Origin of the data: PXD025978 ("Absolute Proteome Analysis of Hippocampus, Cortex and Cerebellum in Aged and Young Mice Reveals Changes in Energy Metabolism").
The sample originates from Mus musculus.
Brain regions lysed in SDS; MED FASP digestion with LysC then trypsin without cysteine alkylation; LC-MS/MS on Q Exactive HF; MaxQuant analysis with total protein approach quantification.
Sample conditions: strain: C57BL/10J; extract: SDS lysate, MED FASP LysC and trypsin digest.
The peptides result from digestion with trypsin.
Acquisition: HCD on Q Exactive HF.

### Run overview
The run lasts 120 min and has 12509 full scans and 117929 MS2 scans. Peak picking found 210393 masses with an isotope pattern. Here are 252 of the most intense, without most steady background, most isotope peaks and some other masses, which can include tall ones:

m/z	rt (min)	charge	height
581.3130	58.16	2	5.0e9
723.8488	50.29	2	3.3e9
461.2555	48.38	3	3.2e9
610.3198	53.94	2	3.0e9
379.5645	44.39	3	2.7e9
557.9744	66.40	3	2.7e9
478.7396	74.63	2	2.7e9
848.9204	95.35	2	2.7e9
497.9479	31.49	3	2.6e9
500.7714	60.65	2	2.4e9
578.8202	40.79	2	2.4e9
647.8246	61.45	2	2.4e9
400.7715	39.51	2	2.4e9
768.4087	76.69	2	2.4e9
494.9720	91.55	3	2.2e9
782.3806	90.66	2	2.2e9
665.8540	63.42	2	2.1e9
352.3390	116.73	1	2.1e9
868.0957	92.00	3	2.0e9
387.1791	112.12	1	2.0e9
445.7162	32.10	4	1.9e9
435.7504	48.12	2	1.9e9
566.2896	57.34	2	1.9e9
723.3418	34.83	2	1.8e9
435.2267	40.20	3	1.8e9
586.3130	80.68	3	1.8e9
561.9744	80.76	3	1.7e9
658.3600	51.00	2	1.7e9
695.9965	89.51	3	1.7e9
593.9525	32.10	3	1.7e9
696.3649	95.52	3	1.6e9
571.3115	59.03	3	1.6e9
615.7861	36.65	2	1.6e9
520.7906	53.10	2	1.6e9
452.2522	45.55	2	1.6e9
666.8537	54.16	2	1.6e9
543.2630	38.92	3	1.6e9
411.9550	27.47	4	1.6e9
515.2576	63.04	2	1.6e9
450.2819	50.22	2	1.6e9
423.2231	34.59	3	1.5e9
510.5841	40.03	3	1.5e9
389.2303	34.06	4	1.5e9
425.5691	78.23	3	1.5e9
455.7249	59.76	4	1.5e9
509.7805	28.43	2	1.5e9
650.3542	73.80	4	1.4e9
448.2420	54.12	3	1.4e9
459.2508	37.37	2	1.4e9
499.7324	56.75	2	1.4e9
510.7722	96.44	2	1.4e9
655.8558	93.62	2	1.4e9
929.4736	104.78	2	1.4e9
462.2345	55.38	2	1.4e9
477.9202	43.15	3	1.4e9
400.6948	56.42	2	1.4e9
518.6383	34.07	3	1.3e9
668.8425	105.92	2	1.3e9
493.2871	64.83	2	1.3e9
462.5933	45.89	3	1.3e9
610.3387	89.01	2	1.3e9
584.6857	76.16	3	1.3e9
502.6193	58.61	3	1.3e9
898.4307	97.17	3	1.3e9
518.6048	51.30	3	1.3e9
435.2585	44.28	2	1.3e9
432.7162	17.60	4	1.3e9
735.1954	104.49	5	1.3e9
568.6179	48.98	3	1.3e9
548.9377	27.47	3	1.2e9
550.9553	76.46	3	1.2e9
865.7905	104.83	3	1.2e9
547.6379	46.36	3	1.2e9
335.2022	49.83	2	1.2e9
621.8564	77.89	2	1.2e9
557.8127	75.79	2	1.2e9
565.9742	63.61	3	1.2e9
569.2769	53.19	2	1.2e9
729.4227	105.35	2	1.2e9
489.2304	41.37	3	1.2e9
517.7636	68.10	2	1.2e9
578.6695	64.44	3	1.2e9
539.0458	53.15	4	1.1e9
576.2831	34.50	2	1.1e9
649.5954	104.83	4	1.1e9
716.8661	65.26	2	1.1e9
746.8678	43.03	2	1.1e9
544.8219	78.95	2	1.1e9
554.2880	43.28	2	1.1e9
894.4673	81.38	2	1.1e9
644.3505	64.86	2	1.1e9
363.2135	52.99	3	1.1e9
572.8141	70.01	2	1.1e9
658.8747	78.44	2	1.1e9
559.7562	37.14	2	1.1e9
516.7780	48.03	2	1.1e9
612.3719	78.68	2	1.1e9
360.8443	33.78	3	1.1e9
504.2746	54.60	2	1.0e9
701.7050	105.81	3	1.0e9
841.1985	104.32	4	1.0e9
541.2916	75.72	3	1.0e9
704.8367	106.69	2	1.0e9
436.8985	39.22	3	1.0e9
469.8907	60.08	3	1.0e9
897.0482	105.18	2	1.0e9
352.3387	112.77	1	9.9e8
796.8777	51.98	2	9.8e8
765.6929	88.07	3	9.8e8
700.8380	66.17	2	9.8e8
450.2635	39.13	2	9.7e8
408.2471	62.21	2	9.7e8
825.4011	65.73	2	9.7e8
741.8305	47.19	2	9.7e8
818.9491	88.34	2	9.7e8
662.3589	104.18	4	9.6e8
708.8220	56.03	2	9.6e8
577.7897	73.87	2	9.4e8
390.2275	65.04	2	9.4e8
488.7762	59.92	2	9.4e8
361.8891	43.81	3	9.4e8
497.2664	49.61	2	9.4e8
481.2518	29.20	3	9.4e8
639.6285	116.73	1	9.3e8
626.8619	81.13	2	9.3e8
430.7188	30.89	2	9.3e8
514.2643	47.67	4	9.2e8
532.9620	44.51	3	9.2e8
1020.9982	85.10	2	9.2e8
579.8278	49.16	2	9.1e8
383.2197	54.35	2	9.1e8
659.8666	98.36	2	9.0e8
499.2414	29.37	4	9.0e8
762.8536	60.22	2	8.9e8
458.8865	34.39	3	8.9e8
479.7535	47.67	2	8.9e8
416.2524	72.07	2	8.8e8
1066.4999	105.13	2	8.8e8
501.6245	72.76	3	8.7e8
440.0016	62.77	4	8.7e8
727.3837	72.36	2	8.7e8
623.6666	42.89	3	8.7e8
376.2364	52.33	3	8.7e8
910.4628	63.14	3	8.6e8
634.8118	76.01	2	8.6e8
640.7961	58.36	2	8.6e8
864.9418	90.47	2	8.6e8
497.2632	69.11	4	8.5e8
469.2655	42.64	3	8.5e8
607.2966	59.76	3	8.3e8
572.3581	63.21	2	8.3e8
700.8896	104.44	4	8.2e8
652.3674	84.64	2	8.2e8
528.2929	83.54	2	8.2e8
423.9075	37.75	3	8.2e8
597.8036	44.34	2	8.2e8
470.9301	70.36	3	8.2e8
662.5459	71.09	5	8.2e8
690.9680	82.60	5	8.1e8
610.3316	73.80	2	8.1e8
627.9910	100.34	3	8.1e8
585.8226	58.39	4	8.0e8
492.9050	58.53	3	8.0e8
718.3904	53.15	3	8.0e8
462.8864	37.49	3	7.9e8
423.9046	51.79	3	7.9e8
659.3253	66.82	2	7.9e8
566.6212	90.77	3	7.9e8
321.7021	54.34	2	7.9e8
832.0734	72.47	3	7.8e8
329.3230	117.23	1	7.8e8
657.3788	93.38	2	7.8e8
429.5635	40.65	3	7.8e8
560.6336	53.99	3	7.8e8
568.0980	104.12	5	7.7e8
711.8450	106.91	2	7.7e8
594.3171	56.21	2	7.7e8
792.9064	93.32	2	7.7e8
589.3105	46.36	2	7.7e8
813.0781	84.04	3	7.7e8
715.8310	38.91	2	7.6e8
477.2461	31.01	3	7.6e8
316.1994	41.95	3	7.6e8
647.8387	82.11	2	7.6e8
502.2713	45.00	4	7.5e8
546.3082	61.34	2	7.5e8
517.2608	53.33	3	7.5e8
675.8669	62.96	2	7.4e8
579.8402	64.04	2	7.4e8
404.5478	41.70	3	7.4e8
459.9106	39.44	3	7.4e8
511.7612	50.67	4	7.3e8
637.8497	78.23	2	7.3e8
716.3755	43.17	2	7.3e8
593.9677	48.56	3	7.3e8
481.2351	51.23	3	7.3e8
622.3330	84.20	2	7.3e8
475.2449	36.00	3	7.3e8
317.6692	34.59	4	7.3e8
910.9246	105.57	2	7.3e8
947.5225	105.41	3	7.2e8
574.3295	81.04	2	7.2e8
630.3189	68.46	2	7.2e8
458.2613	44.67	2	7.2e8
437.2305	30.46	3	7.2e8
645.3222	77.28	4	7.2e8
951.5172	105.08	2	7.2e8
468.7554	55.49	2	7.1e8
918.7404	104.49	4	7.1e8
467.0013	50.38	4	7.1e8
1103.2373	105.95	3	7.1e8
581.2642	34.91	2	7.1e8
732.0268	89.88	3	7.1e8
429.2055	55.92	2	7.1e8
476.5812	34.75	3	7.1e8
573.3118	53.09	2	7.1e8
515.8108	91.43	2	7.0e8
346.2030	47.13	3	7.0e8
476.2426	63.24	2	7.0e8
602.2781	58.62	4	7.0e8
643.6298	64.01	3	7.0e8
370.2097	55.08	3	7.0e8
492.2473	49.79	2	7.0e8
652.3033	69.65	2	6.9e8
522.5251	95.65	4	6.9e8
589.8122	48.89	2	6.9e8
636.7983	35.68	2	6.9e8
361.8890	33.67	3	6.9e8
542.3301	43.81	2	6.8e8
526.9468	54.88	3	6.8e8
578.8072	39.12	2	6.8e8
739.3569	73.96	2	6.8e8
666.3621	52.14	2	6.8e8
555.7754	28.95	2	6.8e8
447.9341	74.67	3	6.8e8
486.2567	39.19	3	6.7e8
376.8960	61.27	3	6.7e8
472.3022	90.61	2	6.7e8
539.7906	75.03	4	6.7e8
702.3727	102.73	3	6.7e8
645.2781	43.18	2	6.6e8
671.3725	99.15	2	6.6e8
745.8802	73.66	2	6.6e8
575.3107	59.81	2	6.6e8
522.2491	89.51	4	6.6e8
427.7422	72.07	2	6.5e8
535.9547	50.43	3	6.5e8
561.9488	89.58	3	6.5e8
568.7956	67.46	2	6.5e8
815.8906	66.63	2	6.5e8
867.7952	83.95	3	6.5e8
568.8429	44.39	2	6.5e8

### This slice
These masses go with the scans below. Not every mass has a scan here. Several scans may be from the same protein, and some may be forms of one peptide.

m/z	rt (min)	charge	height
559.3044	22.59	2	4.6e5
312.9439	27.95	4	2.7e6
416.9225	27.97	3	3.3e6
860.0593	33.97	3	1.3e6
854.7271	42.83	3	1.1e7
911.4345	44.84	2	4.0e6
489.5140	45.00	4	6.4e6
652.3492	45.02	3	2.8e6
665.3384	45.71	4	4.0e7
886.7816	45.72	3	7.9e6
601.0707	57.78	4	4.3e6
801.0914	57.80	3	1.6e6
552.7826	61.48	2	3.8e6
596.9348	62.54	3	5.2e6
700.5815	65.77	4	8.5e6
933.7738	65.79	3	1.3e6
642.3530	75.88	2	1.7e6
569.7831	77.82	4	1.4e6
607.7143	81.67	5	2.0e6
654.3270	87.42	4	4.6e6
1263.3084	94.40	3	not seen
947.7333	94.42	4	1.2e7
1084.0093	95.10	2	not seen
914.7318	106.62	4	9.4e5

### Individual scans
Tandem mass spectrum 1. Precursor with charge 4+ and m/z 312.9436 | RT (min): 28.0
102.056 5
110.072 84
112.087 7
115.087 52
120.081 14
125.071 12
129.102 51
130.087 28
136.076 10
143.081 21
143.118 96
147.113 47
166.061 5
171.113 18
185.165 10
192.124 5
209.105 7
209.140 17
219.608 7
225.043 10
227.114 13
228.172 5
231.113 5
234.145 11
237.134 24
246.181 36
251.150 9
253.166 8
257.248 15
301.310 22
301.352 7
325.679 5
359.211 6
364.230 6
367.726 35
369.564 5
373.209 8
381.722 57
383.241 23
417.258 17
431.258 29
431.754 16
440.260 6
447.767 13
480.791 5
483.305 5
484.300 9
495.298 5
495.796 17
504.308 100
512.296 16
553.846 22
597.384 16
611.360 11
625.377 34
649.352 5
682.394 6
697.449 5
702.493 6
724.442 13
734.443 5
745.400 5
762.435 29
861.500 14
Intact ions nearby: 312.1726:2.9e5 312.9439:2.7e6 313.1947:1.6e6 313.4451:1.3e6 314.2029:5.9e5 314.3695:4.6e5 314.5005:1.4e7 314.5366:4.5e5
Peak annotations: 110.072 is imm H, 112.087 is imm R-NH3, 115.087 is a_2, 125.071 is b_2-H2O, 129.102 is y_1-H2O, 130.087 is y_1-NH3, 143.081 is b_2, 143.118 is int. AV-CO, 147.113 is y_1, 171.113 is int. AV, 192.124 is y_3++, 209.140 is int. HV-CO, 228.172 is y_2-H2O, 237.134 is int. HV, 246.181 is y_2, 251.150 is int. IH, 369.564 is y_9+++, 383.241 is y_3, 447.767 is y_7++, 483.305 is int. VLRN, 495.796 is y_8-NH3++, 504.308 is y_8++, 512.296 is int. LRNQ, 553.846 is y_9++, 597.384 is a_6, 625.377 is b_6
Suggested sequence: AAVLRNQIHVK - 99%

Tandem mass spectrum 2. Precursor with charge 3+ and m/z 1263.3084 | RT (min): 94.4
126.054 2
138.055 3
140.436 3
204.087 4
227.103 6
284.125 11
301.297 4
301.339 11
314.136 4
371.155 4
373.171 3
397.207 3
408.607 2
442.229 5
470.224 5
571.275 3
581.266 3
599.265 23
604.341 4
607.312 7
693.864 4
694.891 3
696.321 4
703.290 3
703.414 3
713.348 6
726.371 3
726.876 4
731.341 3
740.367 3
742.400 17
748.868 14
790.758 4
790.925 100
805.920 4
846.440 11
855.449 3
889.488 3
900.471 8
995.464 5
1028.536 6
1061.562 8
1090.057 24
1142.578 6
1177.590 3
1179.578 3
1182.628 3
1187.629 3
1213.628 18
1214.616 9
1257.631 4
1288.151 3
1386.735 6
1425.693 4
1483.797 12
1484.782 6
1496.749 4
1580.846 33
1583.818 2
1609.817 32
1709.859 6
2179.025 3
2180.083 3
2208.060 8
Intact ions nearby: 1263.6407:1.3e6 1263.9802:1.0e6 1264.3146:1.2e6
Peak annotations: 227.103 is int. PE, 284.125 is int. APD, 314.136 is int. PES, 371.155 is int. PESG, 373.171 is int. ESGV, 397.207 is int. PDAI, 442.229 is b_8-NH3++, 470.224 is int. PESGV, 599.265 is int. PESGVE, 604.341 is y_5, 607.312 is b_11++, 693.864 is y_12++, 703.414 is y_6, 713.348 is b_13++, 740.367 is b_14-NH3++, 742.400 is y_13++, 748.868 is b_14++, 790.925 is y_14++, 846.440 is y_15-H2O++, 855.449 is y_15++, 889.488 is y_7, 900.471 is b_8, 1028.536 is b_9, 1061.562 is y_9, 1090.057 is y_20++, 1142.578 is b_10, 1213.628 is b_11, 1257.631 is precursor-NH3+++, 1288.151 is y_24++, 1386.735 is y_12, 1425.693 is b_13, 1483.797 is y_13, 1496.749 is b_14, 1580.846 is y_14, 1609.817 is b_15, 1709.859 is y_15, 2180.083 is a_21, 2208.060 is b_21
Suggested sequence: LSEATRELQNAPDAIPESGVEPPPLDTAWVEATRK - 90%

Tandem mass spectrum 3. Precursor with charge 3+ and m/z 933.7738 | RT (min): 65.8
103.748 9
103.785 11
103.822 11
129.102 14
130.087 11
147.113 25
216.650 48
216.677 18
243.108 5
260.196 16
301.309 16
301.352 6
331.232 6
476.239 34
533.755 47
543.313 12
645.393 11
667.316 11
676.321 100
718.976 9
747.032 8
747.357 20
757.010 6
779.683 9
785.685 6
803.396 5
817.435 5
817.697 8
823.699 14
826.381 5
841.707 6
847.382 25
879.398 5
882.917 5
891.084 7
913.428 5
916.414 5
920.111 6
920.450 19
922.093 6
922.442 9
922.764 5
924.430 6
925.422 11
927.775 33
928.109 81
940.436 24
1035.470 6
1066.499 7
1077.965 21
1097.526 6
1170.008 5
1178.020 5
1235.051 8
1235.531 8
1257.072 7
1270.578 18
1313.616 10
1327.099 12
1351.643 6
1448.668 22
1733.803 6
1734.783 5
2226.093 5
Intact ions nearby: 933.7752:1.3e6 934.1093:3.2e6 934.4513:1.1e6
Peak annotations: 129.102 is y_1-H2O, 130.087 is y_1-NH3, 147.113 is y_1, 260.196 is y_2, 331.232 is y_3, 476.239 is b_8++, 533.755 is b_9++, 645.393 is y_6, 667.316 is b_12-H2O++, 676.321 is b_12++, 817.435 is y_8, 826.381 is b_14++, 882.917 is b_15++, 916.414 is y_17-NH3++, 920.450 is y_9, 927.775 is precursor-H2O+++, 928.109 is precursor-NH3+++, 940.436 is b_16++, 1035.470 is y_10, 1066.499 is b_9, 1077.965 is b_19++, 1178.020 is b_21++, 1235.051 is b_22++, 1270.578 is b_23++, 1327.099 is b_24++, 1351.643 is b_12, 1448.668 is y_13, 1733.803 is y_16
Suggested sequence: ESIRRGHDDLGDHYLDCGDLSNALK - 99%

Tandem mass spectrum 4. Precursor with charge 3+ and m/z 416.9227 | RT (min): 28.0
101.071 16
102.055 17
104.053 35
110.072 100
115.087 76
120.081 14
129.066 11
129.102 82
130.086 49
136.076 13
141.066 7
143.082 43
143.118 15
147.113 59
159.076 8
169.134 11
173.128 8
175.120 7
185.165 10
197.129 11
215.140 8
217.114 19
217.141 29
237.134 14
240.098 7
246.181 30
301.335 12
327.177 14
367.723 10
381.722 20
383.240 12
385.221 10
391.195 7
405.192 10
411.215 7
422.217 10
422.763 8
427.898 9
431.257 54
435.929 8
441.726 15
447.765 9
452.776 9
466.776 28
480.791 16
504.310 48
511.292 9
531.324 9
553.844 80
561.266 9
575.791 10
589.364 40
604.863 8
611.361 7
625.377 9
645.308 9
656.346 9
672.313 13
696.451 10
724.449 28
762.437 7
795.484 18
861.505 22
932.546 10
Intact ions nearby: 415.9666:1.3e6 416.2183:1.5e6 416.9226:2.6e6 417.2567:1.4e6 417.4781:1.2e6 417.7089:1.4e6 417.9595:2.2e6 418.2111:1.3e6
Same neutral mass as scan 1, at another charge and at about the same time. The peaks in common include scan 1's b_2, b_6, y_1, y_2, y_3, y_7++, y_8++ and y_9++.
Peak annotations: 101.071 is imm Q, 110.072 is imm H, 115.087 is a_2, 129.102 is y_1-H2O, 130.086 is y_1-NH3, 143.082 is b_2, 147.113 is y_1, 237.134 is int. HV, 246.181 is y_2, 383.240 is y_3, 447.765 is y_7++, 504.310 is y_8++, 553.844 is y_9++, 589.364 is y_10++, 625.377 is b_6
Suggested sequence: AAVLRNQIHVK - 99%

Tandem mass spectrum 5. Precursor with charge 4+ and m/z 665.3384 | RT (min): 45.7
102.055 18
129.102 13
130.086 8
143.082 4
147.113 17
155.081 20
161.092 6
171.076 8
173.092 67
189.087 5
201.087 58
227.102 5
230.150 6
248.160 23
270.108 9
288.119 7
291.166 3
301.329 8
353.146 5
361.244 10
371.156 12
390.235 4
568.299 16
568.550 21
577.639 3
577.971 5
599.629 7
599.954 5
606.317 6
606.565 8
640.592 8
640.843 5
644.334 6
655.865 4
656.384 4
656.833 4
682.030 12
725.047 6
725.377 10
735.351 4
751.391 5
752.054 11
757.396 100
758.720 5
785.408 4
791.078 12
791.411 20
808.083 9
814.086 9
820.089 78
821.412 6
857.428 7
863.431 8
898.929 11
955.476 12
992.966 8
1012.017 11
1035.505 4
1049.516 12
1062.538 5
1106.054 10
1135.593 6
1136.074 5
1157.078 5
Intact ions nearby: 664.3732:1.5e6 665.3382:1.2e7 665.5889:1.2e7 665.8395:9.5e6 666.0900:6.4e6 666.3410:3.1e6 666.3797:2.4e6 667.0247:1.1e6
Peak annotations: 102.055 is imm E, 129.102 is y_1-H2O, 130.086 is y_1-NH3, 147.113 is y_1, 161.092 is int. ST-CO, 171.076 is int. ST-H2O, 173.092 is a_2, 189.087 is int. ST, 201.087 is b_2, 227.102 is int. PE, 230.150 is y_2-H2O, 248.160 is y_2, 270.108 is b_3-H2O, 288.119 is b_3, 361.244 is y_3, 371.156 is b_4-H2O, 577.639 is y_15+++, 577.971 is y_15+++ iso1, 644.334 is y_17+++, 682.030 is y_18+++, 725.047 is y_19+++, 725.377 is y_19+++ iso1, 757.396 is y_20+++, 791.078 is y_21+++, 791.411 is y_21+++ iso1, 820.089 is y_22+++, 1135.593 is y_20++
Suggested sequence: AESTPEIAEQRGERDSQTQAILTK - 90%

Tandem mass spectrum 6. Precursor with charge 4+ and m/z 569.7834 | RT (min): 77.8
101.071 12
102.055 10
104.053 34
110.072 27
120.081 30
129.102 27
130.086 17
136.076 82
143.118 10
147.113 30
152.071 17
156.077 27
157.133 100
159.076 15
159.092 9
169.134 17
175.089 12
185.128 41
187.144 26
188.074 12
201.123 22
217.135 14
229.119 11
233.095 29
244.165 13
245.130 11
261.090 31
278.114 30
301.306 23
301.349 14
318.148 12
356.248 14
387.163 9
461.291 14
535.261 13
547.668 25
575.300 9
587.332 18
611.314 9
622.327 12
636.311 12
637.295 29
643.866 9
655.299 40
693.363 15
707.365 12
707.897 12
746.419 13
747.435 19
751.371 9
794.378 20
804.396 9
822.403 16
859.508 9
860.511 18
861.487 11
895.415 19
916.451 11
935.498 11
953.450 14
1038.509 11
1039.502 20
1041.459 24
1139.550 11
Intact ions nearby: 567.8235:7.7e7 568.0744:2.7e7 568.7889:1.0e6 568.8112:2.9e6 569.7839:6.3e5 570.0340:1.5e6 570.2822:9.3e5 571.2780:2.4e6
Peak annotations: 101.071 is imm Q, 102.055 is imm E, 104.053 is imm M, 110.072 is imm H, 120.081 is imm F, 156.077 is y_1, 157.133 is a_2, 185.128 is b_2, 535.261 is y_4, 611.314 is y_17+++, 636.311 is y_5, 794.378 is y_7, 822.403 is y_15-H2O++, 895.415 is y_8, 916.451 is y_17++, 1139.550 is y_10
Suggested sequence: ALMEAVSHVQAPFTSATHLEH - 90%

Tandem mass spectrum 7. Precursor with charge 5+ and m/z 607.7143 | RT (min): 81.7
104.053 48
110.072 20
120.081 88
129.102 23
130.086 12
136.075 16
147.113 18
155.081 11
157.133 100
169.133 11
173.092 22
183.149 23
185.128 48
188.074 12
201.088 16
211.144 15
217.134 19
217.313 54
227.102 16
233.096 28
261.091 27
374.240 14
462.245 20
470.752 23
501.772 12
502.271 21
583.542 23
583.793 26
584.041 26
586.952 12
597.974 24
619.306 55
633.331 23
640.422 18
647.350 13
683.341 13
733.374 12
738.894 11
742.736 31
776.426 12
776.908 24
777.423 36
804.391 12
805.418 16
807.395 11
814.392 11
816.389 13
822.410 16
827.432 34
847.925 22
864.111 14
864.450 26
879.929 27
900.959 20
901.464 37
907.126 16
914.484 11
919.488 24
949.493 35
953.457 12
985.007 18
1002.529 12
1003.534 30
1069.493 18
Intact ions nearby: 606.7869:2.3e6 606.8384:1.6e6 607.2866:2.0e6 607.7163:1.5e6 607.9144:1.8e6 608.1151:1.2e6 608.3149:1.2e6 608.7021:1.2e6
Peak annotations: 104.053 is imm M, 110.072 is imm H, 120.081 is imm F, 129.102 is y_1-H2O, 130.086 is y_1-NH3, 147.113 is y_1, 157.133 is a_2, 185.128 is b_2, 633.331 is y_16+++, 647.350 is y_10++, 776.908 is y_13++, 827.432 is y_14++, 864.111 is y_23+++, 864.450 is y_23+++ iso1, 900.959 is y_15++, 901.464 is y_15++ iso1, 907.126 is y_24+++, 949.493 is y_16++, 985.007 is y_17++
Suggested sequence: ALMEAVSHVQAPFTSATHLEHVRPMFK - 90%

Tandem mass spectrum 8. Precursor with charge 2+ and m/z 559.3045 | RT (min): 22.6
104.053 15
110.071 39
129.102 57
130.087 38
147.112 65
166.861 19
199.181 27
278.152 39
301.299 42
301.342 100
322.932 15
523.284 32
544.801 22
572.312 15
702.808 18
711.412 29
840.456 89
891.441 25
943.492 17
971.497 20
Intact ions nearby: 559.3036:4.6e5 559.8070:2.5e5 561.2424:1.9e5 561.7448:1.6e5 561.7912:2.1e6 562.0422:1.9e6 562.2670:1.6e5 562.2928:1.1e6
Peak annotations: none made
Suggested sequence: not identified

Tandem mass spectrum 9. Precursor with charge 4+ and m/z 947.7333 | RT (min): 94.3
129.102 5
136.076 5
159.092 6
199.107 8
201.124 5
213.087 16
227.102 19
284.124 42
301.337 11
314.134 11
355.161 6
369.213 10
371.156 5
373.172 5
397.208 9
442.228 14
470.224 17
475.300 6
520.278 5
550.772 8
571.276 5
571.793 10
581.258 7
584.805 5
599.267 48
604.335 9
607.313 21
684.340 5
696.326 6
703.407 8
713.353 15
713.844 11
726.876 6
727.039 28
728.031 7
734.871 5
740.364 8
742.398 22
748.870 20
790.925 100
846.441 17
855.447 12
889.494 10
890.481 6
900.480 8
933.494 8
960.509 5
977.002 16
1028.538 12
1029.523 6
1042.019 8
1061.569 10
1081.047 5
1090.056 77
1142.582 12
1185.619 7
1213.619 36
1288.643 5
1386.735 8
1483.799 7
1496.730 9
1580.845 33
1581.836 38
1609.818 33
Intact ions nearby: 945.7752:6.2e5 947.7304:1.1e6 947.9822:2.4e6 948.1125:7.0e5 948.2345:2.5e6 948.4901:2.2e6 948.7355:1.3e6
The same neutral mass as scan 2, in a different charge state and at about the same time. Shared peaks include scan 2's y_9, y_12, y_13, y_13++, y_14, y_14++, y_15++ and y_20++.
Peak annotations: 129.102 is y_1-H2O, 159.092 is imm W, 199.107 is int. PE-CO, 201.124 is b_2, 213.087 is int. PD, 227.102 is int. PE, 284.124 is int. APD, 314.134 is int. PES, 355.161 is int. APDA, 371.156 is int. PESG, 373.172 is int. ESGV, 397.208 is int. PDAI, 442.228 is b_8-NH3++, 470.224 is int. PESGV, 475.300 is y_4, 520.278 is int. PPPLD, 571.793 is b_10++, 599.267 is int. PESGVE, 604.335 is y_5, 607.313 is b_11++, 684.340 is int. PLDTAW, 703.407 is y_6, 713.353 is b_13++, 727.039 is y_20+++, 740.364 is b_14-NH3++, 742.398 is y_13++, 748.870 is b_14++, 790.925 is y_14++, 846.441 is y_15-H2O++, 855.447 is y_15++, 889.494 is y_7, 900.480 is b_8, 933.494 is y_17++, 977.002 is y_18++, 1028.538 is b_9, 1061.569 is y_9, 1081.047 is y_20-H2O++, 1090.056 is y_20++, 1142.582 is b_10, 1185.619 is a_11, 1213.619 is b_11, 1386.735 is y_12, 1483.799 is y_13, 1496.730 is b_14, 1580.845 is y_14, 1581.836 is y_14 iso1, 1609.818 is b_15
Suggested sequence: LSEATRELQNAPDAIPESGVEPPPLDTAWVEATRK - 99%

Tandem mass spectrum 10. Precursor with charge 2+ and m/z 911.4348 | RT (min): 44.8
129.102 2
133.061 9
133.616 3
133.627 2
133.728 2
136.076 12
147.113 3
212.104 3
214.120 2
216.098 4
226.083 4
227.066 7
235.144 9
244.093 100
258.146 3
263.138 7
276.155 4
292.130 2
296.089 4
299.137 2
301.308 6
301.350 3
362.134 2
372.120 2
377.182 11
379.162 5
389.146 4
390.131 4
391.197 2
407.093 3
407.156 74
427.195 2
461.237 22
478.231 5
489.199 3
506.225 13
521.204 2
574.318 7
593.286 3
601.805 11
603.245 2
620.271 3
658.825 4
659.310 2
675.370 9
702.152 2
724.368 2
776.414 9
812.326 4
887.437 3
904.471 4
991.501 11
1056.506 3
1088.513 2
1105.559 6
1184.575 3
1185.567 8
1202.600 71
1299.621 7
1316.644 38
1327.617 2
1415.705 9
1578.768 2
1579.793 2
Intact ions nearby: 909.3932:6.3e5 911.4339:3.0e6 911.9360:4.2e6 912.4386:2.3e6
Peak annotations: 129.102 is y_1-H2O, 136.076 is imm Y, 147.113 is y_1, 212.104 is int. NP, 214.120 is int. VN, 216.098 is a_2, 226.083 is b_2-H2O, 227.066 is b_2-NH3, 235.144 is int. YV-CO, 244.093 is b_2, 258.146 is y_2-H2O, 263.138 is int. YV, 276.155 is y_2, 292.130 is int. QY, 299.137 is int. PNS, 377.182 is int. YVN, 379.162 is a_3, 389.146 is b_3-H2O, 390.131 is b_3-NH3, 391.197 is int. QYV, 407.156 is b_3, 427.195 is int. PNSQ, 461.237 is y_4, 478.231 is a_4, 489.199 is b_4-NH3, 506.225 is b_4, 574.318 is y_5, 593.286 is y_11-NH3++, 601.805 is y_11++, 603.245 is b_5-NH3, 620.271 is b_5, 658.825 is y_12++, 675.370 is y_6, 776.414 is y_7, 887.437 is y_8-NH3, 904.471 is y_8, 991.501 is y_9, 1088.513 is y_10-NH3, 1105.559 is y_10, 1184.575 is y_11-H2O, 1185.567 is y_11-NH3, 1202.600 is y_11, 1299.621 is y_12-NH3, 1316.644 is y_12, 1415.705 is y_13, 1578.768 is y_14
Suggested sequence: DQYVNPNSQTTLGQEK - 99%

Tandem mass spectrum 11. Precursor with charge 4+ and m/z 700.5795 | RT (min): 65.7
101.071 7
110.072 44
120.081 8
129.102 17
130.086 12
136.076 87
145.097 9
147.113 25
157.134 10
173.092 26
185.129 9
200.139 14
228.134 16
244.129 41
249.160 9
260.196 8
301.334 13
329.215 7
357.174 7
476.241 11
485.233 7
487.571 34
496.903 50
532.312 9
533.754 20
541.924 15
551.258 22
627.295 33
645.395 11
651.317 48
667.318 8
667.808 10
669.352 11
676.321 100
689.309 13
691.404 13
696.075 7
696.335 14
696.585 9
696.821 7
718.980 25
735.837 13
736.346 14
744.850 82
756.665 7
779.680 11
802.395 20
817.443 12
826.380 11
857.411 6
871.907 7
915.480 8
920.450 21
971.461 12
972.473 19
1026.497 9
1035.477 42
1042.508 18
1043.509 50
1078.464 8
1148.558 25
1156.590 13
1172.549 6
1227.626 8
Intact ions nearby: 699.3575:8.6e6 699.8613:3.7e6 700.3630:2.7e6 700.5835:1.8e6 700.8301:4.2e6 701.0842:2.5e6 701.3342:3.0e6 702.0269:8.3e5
The same neutral mass as scan 3, in a different charge state and at about the same time. Shared peaks include that scan's b_12++, b_14++, y_1, y_2, y_6, y_8, y_9 and y_10.
Peak annotations: 110.072 is imm H, 129.102 is y_1-H2O, 130.086 is y_1-NH3, 136.076 is imm Y, 147.113 is y_1, 157.134 is int. AL-CO, 185.129 is int. AL, 260.196 is y_2, 476.241 is b_8++, 496.903 is b_13+++, 532.312 is y_5, 533.754 is b_9++, 551.258 is b_14+++, 627.295 is b_16+++, 645.395 is y_6, 667.318 is b_12-H2O++, 667.808 is b_12-NH3++, 676.321 is b_12++, 696.075 is precursor-H2O++++, 718.980 is b_19+++, 744.850 is b_13++, 817.443 is y_8, 826.380 is b_14++, 920.450 is y_9, 1035.477 is y_10, 1148.558 is y_11
Suggested sequence: ESIRRGHDDLGDHYLDCGDLSNALK - 90%

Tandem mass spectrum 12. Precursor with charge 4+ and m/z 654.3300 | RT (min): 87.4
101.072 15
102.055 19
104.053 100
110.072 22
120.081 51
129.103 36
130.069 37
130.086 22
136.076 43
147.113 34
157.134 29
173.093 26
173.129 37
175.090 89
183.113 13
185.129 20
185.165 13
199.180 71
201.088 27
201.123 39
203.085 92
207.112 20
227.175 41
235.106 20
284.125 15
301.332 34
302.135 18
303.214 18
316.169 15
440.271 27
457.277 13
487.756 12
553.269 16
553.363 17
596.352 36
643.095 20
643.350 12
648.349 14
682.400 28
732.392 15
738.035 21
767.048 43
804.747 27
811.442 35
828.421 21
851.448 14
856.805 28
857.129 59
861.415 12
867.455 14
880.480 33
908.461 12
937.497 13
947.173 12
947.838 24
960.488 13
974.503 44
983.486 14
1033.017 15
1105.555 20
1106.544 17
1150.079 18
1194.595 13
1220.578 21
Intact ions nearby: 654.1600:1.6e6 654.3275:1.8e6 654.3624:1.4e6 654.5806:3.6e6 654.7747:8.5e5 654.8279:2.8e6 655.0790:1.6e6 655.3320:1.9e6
Peak annotations: 101.072 is imm Q, 102.055 is imm E, 104.053 is imm M, 110.072 is imm H, 120.081 is imm F, 129.103 is y_1-H2O, 130.086 is y_1-NH3, 136.076 is imm Y, 147.113 is y_1, 157.134 is int. AL-CO, 173.129 is int. LS-CO, 175.090 is a_2, 183.113 is int. LS-H2O, 185.129 is int. AL, 201.123 is int. LS, 203.085 is b_2, 207.112 is int. SF-CO, 235.106 is int. SF, 303.214 is y_2, 316.169 is b_3, 440.271 is y_3, 487.756 is y_7++, 553.269 is y_8++, 553.363 is y_4, 682.400 is y_5, 738.035 is y_17+++, 767.048 is y_18+++, 804.747 is y_19+++, 811.442 is y_6, 828.421 is y_20+++, 974.503 is y_7, 983.486 is y_15++, 1033.017 is y_16++, 1105.555 is y_8, 1106.544 is y_17++, 1150.079 is y_18++, 1220.578 is y_9
Suggested sequence: MALSFVQRTFNVDMYEEIHRK - 99%

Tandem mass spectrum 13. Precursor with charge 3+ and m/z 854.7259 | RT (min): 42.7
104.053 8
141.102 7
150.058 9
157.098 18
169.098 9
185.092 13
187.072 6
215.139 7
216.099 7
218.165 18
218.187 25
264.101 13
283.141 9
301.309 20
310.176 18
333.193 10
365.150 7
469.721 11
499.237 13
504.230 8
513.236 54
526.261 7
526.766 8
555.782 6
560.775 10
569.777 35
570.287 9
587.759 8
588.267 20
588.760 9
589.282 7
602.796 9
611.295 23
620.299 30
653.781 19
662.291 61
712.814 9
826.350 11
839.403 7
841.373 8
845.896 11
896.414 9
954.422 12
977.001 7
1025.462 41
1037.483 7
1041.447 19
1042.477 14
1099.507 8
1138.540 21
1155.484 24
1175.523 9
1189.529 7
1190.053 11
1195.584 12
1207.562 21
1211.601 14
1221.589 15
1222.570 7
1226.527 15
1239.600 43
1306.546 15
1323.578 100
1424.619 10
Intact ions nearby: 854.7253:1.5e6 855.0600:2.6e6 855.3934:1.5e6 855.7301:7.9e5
Peak annotations: 104.053 is imm M, 141.102 is int. PA-CO, 150.058 is y_1, 157.098 is a_2, 169.098 is int. PA, 185.092 is b_2, 187.072 is int. EG, 215.139 is int. LT, 216.099 is int. SQ, 264.101 is y_2, 283.141 is int. PAN, 365.150 is y_3, 504.230 is b_10-H2O++, 513.236 is b_10++, 560.775 is b_11-H2O++, 569.777 is b_11++, 611.295 is b_12-H2O++, 620.299 is b_12++, 653.781 is y_12-NH3++, 662.291 is y_12++, 712.814 is y_13++, 826.350 is y_7, 839.403 is b_8, 896.414 is b_9, 954.422 is y_8, 1025.462 is b_10, 1041.447 is y_9, 1099.507 is b_21++, 1138.540 is b_11, 1155.484 is y_10, 1189.529 is y_22++, 1211.601 is a_12, 1221.589 is b_12-H2O, 1222.570 is b_12-NH3, 1226.527 is y_11, 1239.600 is b_12, 1306.546 is y_12-NH3, 1323.578 is y_12, 1424.619 is y_13
Suggested sequence: SPPREGSQGELTPANSQSRMSTNM - 99%

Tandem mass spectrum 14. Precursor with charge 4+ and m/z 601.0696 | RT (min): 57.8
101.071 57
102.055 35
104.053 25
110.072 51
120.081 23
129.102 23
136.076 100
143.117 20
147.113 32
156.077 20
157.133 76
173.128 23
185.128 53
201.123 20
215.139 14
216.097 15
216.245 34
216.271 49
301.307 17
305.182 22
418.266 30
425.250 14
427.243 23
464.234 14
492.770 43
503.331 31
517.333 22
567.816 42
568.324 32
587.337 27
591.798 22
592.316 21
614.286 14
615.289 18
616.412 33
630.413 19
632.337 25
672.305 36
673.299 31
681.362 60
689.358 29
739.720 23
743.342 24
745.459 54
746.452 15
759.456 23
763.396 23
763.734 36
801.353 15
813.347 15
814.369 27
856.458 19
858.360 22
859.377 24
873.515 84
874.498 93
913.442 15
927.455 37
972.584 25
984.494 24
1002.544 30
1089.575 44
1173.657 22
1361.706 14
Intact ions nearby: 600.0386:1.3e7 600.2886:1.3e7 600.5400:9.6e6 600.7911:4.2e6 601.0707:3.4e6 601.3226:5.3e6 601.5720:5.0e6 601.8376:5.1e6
Peak annotations: 101.071 is imm Q, 102.055 is imm E, 104.053 is imm M, 129.102 is y_1-H2O, 147.113 is y_1, 157.133 is a_2, 185.128 is b_2, 464.234 is b_9++, 503.331 is y_4, 587.337 is y_10++, 616.412 is y_5, 681.362 is y_12++, 739.720 is y_20+++, 745.459 is y_6, 763.396 is y_21+++, 763.734 is y_21+++ iso1, 873.515 is y_7, 927.455 is b_9, 972.584 is y_8, 984.494 is b_19-H2O++, 1173.657 is y_10, 1361.706 is y_12
Suggested sequence: IAQGRGSQELGMSNVQELSLRK - 99%
Probably co-isolated: LSQDEIVLGTK, charge 2, m/z 601.83; its peaks: 201.123 is b_2, 305.182 is y_3, 418.266 is y_4, 517.333 is y_5, 630.413 is y_6, 759.456 is y_7, 1002.544 is y_9, 1089.575 is y_10

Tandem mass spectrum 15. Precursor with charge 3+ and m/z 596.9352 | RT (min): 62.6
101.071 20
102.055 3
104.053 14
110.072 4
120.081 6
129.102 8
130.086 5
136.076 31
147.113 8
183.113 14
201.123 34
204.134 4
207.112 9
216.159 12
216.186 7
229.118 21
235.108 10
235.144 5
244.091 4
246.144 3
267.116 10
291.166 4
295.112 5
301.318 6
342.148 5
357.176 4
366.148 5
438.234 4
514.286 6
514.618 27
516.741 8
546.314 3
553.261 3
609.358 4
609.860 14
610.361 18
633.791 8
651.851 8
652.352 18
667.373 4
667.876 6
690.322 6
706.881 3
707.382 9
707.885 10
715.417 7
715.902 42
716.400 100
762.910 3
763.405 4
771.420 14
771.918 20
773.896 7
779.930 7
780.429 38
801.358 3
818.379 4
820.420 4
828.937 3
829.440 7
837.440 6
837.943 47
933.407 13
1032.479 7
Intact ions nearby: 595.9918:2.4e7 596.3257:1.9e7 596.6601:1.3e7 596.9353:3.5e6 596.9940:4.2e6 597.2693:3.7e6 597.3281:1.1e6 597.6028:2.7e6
Peak annotations: 101.071 is imm Q, 102.055 is a_1, 104.053 is imm M, 110.072 is imm H, 120.081 is imm F, 129.102 is y_1-H2O, 130.086 is y_1-NH3, 136.076 is imm Y, 147.113 is y_1, 201.123 is a_2, 204.134 is y_2, 229.118 is b_2, 291.166 is y_3, 342.148 is b_3-H2O, 366.148 is int. MYA, 438.234 is y_4, 516.741 is y_9++, 553.261 is y_5, 633.791 is y_11++, 690.322 is y_6, 801.358 is y_7-NH3, 818.379 is y_7, 933.407 is y_8, 1032.479 is y_9
Suggested sequence: EVMYAYVDQHDFSGK - 99%

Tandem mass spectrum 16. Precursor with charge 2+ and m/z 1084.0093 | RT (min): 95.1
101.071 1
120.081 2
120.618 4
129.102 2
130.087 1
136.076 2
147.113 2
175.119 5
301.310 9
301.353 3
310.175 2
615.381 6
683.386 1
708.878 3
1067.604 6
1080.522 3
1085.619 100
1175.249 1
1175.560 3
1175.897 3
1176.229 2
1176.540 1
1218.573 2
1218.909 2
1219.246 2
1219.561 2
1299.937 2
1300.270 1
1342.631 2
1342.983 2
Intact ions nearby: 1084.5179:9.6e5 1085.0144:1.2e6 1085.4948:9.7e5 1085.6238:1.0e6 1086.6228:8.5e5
Peak annotations: none made
Suggested sequence: no confident match

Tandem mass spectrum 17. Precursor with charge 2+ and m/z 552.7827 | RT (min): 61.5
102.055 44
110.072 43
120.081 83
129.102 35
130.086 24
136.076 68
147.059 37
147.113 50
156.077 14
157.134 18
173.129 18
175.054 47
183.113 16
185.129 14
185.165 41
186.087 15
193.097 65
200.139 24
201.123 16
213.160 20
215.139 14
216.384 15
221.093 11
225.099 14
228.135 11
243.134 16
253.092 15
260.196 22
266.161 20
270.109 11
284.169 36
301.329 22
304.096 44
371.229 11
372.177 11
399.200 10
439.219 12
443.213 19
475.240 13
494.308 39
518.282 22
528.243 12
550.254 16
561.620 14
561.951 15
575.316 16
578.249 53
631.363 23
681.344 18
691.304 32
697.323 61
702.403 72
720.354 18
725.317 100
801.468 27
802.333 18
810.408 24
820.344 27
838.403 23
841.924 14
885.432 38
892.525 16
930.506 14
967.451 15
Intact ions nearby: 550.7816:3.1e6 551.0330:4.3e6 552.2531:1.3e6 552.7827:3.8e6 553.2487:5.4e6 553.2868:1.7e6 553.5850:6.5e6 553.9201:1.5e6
Peak annotations: 102.055 is imm E, 129.102 is y_1-H2O, 130.086 is y_1-NH3, 147.059 is a_2, 147.113 is y_1, 175.054 is b_2, 260.196 is y_2, 304.096 is b_3, 371.229 is y_3-H2O, 372.177 is int. LEE, 443.213 is int. ALEE, 518.282 is y_4, 631.363 is y_5, 702.403 is y_6, 801.468 is y_7, 930.506 is y_8
Suggested sequence: ACEVALEEIK - 99%
Probably co-isolated: NRGFCFLEYEDHK, charge 3, m/z 553.25; its peaks: 284.169 is y_2, 399.200 is y_3, 475.240 is b_4, 528.243 is y_4, 578.249 is b_5, 691.304 is y_5, 725.317 is b_6, 820.344 is y_6, 838.403 is b_7, 967.451 is b_8

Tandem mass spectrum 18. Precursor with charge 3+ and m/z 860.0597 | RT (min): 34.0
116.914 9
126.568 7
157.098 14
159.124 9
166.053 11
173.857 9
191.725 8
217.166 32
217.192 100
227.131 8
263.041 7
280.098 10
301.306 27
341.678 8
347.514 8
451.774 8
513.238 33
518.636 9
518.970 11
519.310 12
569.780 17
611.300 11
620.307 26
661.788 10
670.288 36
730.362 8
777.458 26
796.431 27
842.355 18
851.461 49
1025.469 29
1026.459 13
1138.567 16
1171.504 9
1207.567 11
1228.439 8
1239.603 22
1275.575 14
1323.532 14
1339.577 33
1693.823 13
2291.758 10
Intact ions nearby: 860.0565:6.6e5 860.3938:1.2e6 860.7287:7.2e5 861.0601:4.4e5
Compared with scan 13, this peptide measures about 16.00 Da heavier. The peaks in common include scan 13's b_10, b_10++, b_11++, b_12 and b_12++. Moved by the same mass, divided by the ion's charge: scan 13's y_2 to 280.098, y_7 to 842.355, y_10 to 1171.504, y_12 to 1339.577, y_12++ to 670.288.
Peak annotations: 157.098 is a_2, 166.053 is y_1, 280.098 is y_2, 513.238 is b_10++, 569.780 is b_11++, 611.300 is b_12-H2O++, 620.307 is b_12++, 661.788 is y_12-NH3++, 670.288 is y_12++, 842.355 is y_7, 1025.469 is b_10, 1138.567 is b_11, 1171.504 is y_10, 1239.603 is b_12, 1275.575 is y_12-CH4SO, 1339.577 is y_12
Suggested sequence: SPPREGSQGELTPANSQSRMSTNM[Oxidation] - 90%

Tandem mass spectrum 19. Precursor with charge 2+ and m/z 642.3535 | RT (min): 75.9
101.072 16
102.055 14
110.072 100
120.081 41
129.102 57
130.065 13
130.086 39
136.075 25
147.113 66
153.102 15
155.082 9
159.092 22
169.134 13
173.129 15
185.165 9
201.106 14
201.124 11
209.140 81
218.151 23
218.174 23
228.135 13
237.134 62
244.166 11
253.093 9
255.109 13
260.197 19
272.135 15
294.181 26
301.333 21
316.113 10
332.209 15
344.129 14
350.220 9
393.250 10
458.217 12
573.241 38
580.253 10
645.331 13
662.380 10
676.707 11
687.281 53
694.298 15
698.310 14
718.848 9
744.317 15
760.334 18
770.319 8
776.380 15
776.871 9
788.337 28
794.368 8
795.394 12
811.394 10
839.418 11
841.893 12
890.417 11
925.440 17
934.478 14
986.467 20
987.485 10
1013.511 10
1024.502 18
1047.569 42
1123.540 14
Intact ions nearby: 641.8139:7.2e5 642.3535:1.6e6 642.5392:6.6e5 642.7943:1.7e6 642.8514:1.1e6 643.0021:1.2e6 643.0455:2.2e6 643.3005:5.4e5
Peak annotations: 110.072 is imm H, 129.102 is y_1-H2O, 130.086 is y_1-NH3, 147.113 is y_1, 209.140 is a_2, 237.134 is b_2, 260.197 is y_2, 332.209 is b_3-H2O, 350.220 is b_3, 698.310 is b_6, 794.368 is b_7-NH3, 811.394 is b_7, 925.440 is b_8, 934.478 is y_8, 1024.502 is b_9, 1047.569 is y_9
Suggested sequence: HVINMCLNVIK - 99%

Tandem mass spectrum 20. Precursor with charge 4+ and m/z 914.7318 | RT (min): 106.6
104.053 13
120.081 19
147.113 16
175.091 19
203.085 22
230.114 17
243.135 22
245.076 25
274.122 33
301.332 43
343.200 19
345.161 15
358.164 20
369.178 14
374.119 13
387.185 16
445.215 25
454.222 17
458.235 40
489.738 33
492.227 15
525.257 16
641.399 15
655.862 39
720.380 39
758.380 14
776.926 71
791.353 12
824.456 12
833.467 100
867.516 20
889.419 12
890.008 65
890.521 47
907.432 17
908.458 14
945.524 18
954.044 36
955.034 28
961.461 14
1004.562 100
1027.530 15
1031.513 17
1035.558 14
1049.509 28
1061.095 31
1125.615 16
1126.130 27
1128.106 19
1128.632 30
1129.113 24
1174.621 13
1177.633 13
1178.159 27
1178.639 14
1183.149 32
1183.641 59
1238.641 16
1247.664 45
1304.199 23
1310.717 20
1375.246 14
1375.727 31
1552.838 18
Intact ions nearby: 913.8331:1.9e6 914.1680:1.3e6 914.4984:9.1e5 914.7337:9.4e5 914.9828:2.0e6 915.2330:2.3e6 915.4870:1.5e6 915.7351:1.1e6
Peak annotations: 104.053 is imm M, 120.081 is imm F, 147.113 is y_1, 175.091 is a_2, 203.085 is b_2, 230.114 is int. TQ, 243.135 is int. LE, 245.076 is int. ED, 274.122 is b_3, 343.200 is int. LTQ, 345.161 is b_4, 374.119 is int. EDE, 458.235 is y_4, 492.227 is b_5, 655.862 is y_12++, 720.380 is y_13++, 776.926 is y_14++, 824.456 is y_15-H2O++, 833.467 is y_15++, 889.419 is b_9-H2O, 890.008 is y_16++, 907.432 is b_9, 945.524 is y_17-NH3++, 954.044 is y_17++, 1004.562 is y_18++, 1027.530 is y_9, 1031.513 is b_11-H2O, 1049.509 is b_11, 1061.095 is y_19++, 1125.615 is y_20++, 1174.621 is y_21-NH3++, 1183.149 is y_21++, 1183.641 is y_21++ iso1, 1238.641 is y_22-H2O++, 1247.664 is y_22++, 1304.199 is y_23++, 1310.717 is y_12, 1375.246 is y_25++, 1552.838 is y_14
Suggested sequence: MAAAFNTTVAALEDELTQLILEGLINARIDSHSK - 99%

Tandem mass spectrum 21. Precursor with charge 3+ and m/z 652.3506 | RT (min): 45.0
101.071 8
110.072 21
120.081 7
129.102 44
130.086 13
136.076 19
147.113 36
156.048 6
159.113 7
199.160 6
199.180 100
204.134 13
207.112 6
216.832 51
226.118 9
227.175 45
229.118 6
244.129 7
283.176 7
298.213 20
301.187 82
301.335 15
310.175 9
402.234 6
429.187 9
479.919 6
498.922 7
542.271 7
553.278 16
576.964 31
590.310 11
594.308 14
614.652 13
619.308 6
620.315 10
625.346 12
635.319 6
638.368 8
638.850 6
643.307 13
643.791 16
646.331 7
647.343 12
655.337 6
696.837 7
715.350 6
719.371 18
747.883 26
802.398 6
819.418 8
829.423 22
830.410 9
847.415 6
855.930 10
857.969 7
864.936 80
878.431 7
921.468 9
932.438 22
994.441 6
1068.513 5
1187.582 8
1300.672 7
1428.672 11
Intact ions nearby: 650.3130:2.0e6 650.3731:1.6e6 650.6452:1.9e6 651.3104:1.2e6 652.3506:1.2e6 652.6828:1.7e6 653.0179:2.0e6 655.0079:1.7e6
Peak annotations: 110.072 is imm H, 129.102 is y_1-H2O, 130.086 is y_1-NH3, 136.076 is imm Y, 147.113 is y_1, 199.180 is a_2, 204.134 is y_2, 227.175 is b_2, 283.176 is y_3-H2O, 298.213 is b_3, 301.187 is y_3, 402.234 is y_4, 429.187 is int. AYGH, 553.278 is y_16+++, 576.964 is y_17+++, 590.310 is y_6, 594.308 is y_12++, 614.652 is y_18+++, 719.371 is y_14++, 747.883 is y_15++, 802.398 is y_8, 819.418 is b_16-NH3++, 829.423 is y_16++, 855.930 is y_17-H2O++, 864.936 is y_17++, 921.468 is y_18++, 1187.582 is y_12, 1300.672 is y_13
Suggested sequence: LIAYGHLTGRAPDSTTPGK - 99%

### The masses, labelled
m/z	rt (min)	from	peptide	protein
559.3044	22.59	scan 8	unknown	-
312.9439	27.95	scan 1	AAVLRNQIHVK	Gps1
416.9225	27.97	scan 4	AAVLRNQIHVK	Gps1
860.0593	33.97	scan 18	SPPREGSQGELTPANSQSRMSTNM[Oxidation]	Gps1
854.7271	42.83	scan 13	SPPREGSQGELTPANSQSRMSTNM	Gps1
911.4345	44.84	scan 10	DQYVNPNSQTTLGQEK	Arfgef1
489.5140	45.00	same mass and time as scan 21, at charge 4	LIAYGHLTGRAPDSTTPGK	Arfgef1
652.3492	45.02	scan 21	LIAYGHLTGRAPDSTTPGK	Arfgef1
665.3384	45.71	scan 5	AESTPEIAEQRGERDSQTQAILTK	Gps1
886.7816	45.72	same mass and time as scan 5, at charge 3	AESTPEIAEQRGERDSQTQAILTK	Gps1
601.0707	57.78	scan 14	IAQGRGSQELGMSNVQELSLRK	Arfgef1
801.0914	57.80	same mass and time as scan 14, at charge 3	IAQGRGSQELGMSNVQELSLRK	Arfgef1
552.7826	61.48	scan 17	ACEVALEEIK	Arfgef1
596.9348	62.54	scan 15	EVMYAYVDQHDFSGK	Arfgef1
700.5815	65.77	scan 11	ESIRRGHDDLGDHYLDCGDLSNALK	Gps1
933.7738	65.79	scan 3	ESIRRGHDDLGDHYLDCGDLSNALK	Gps1
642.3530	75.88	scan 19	HVINMCLNVIK	Gps1
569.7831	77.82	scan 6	ALMEAVSHVQAPFTSATHLEH	Arfgef1
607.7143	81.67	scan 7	ALMEAVSHVQAPFTSATHLEHVRPMFK	Arfgef1
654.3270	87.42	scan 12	MALSFVQRTFNVDMYEEIHRK	Gps1
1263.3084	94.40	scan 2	LSEATRELQNAPDAIPESGVEPPPLDTAWVEATRK	Gps1
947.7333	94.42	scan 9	LSEATRELQNAPDAIPESGVEPPPLDTAWVEATRK	Gps1
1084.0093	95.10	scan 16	unknown	-
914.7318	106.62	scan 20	MAAAFNTTVAALEDELTQLILEGLINARIDSHSK	Gps1

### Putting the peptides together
- Scans 1, 2, 3, 4, 5, 9, 11, 12, 13, 18, 19 and 20: 8 peptides of COP9 signalosome complex subunit 1 (Gps1, Q99LD4). These scans cover residues 61-116, 139-163, 177-187, 205-228, 369-402 and 437-471 of its 471 residues.
- Scans 6, 7, 10, 14, 15, 17 and 21: 7 peptides of Brefeldin A-inhibited guanine nucleotide-exchange protein 1 (Arfgef1, G3X9K3). These scans cover residues 36-45, 106-124, 586-607, 626-641, 758-772 and 921-947 of its 1846 residues.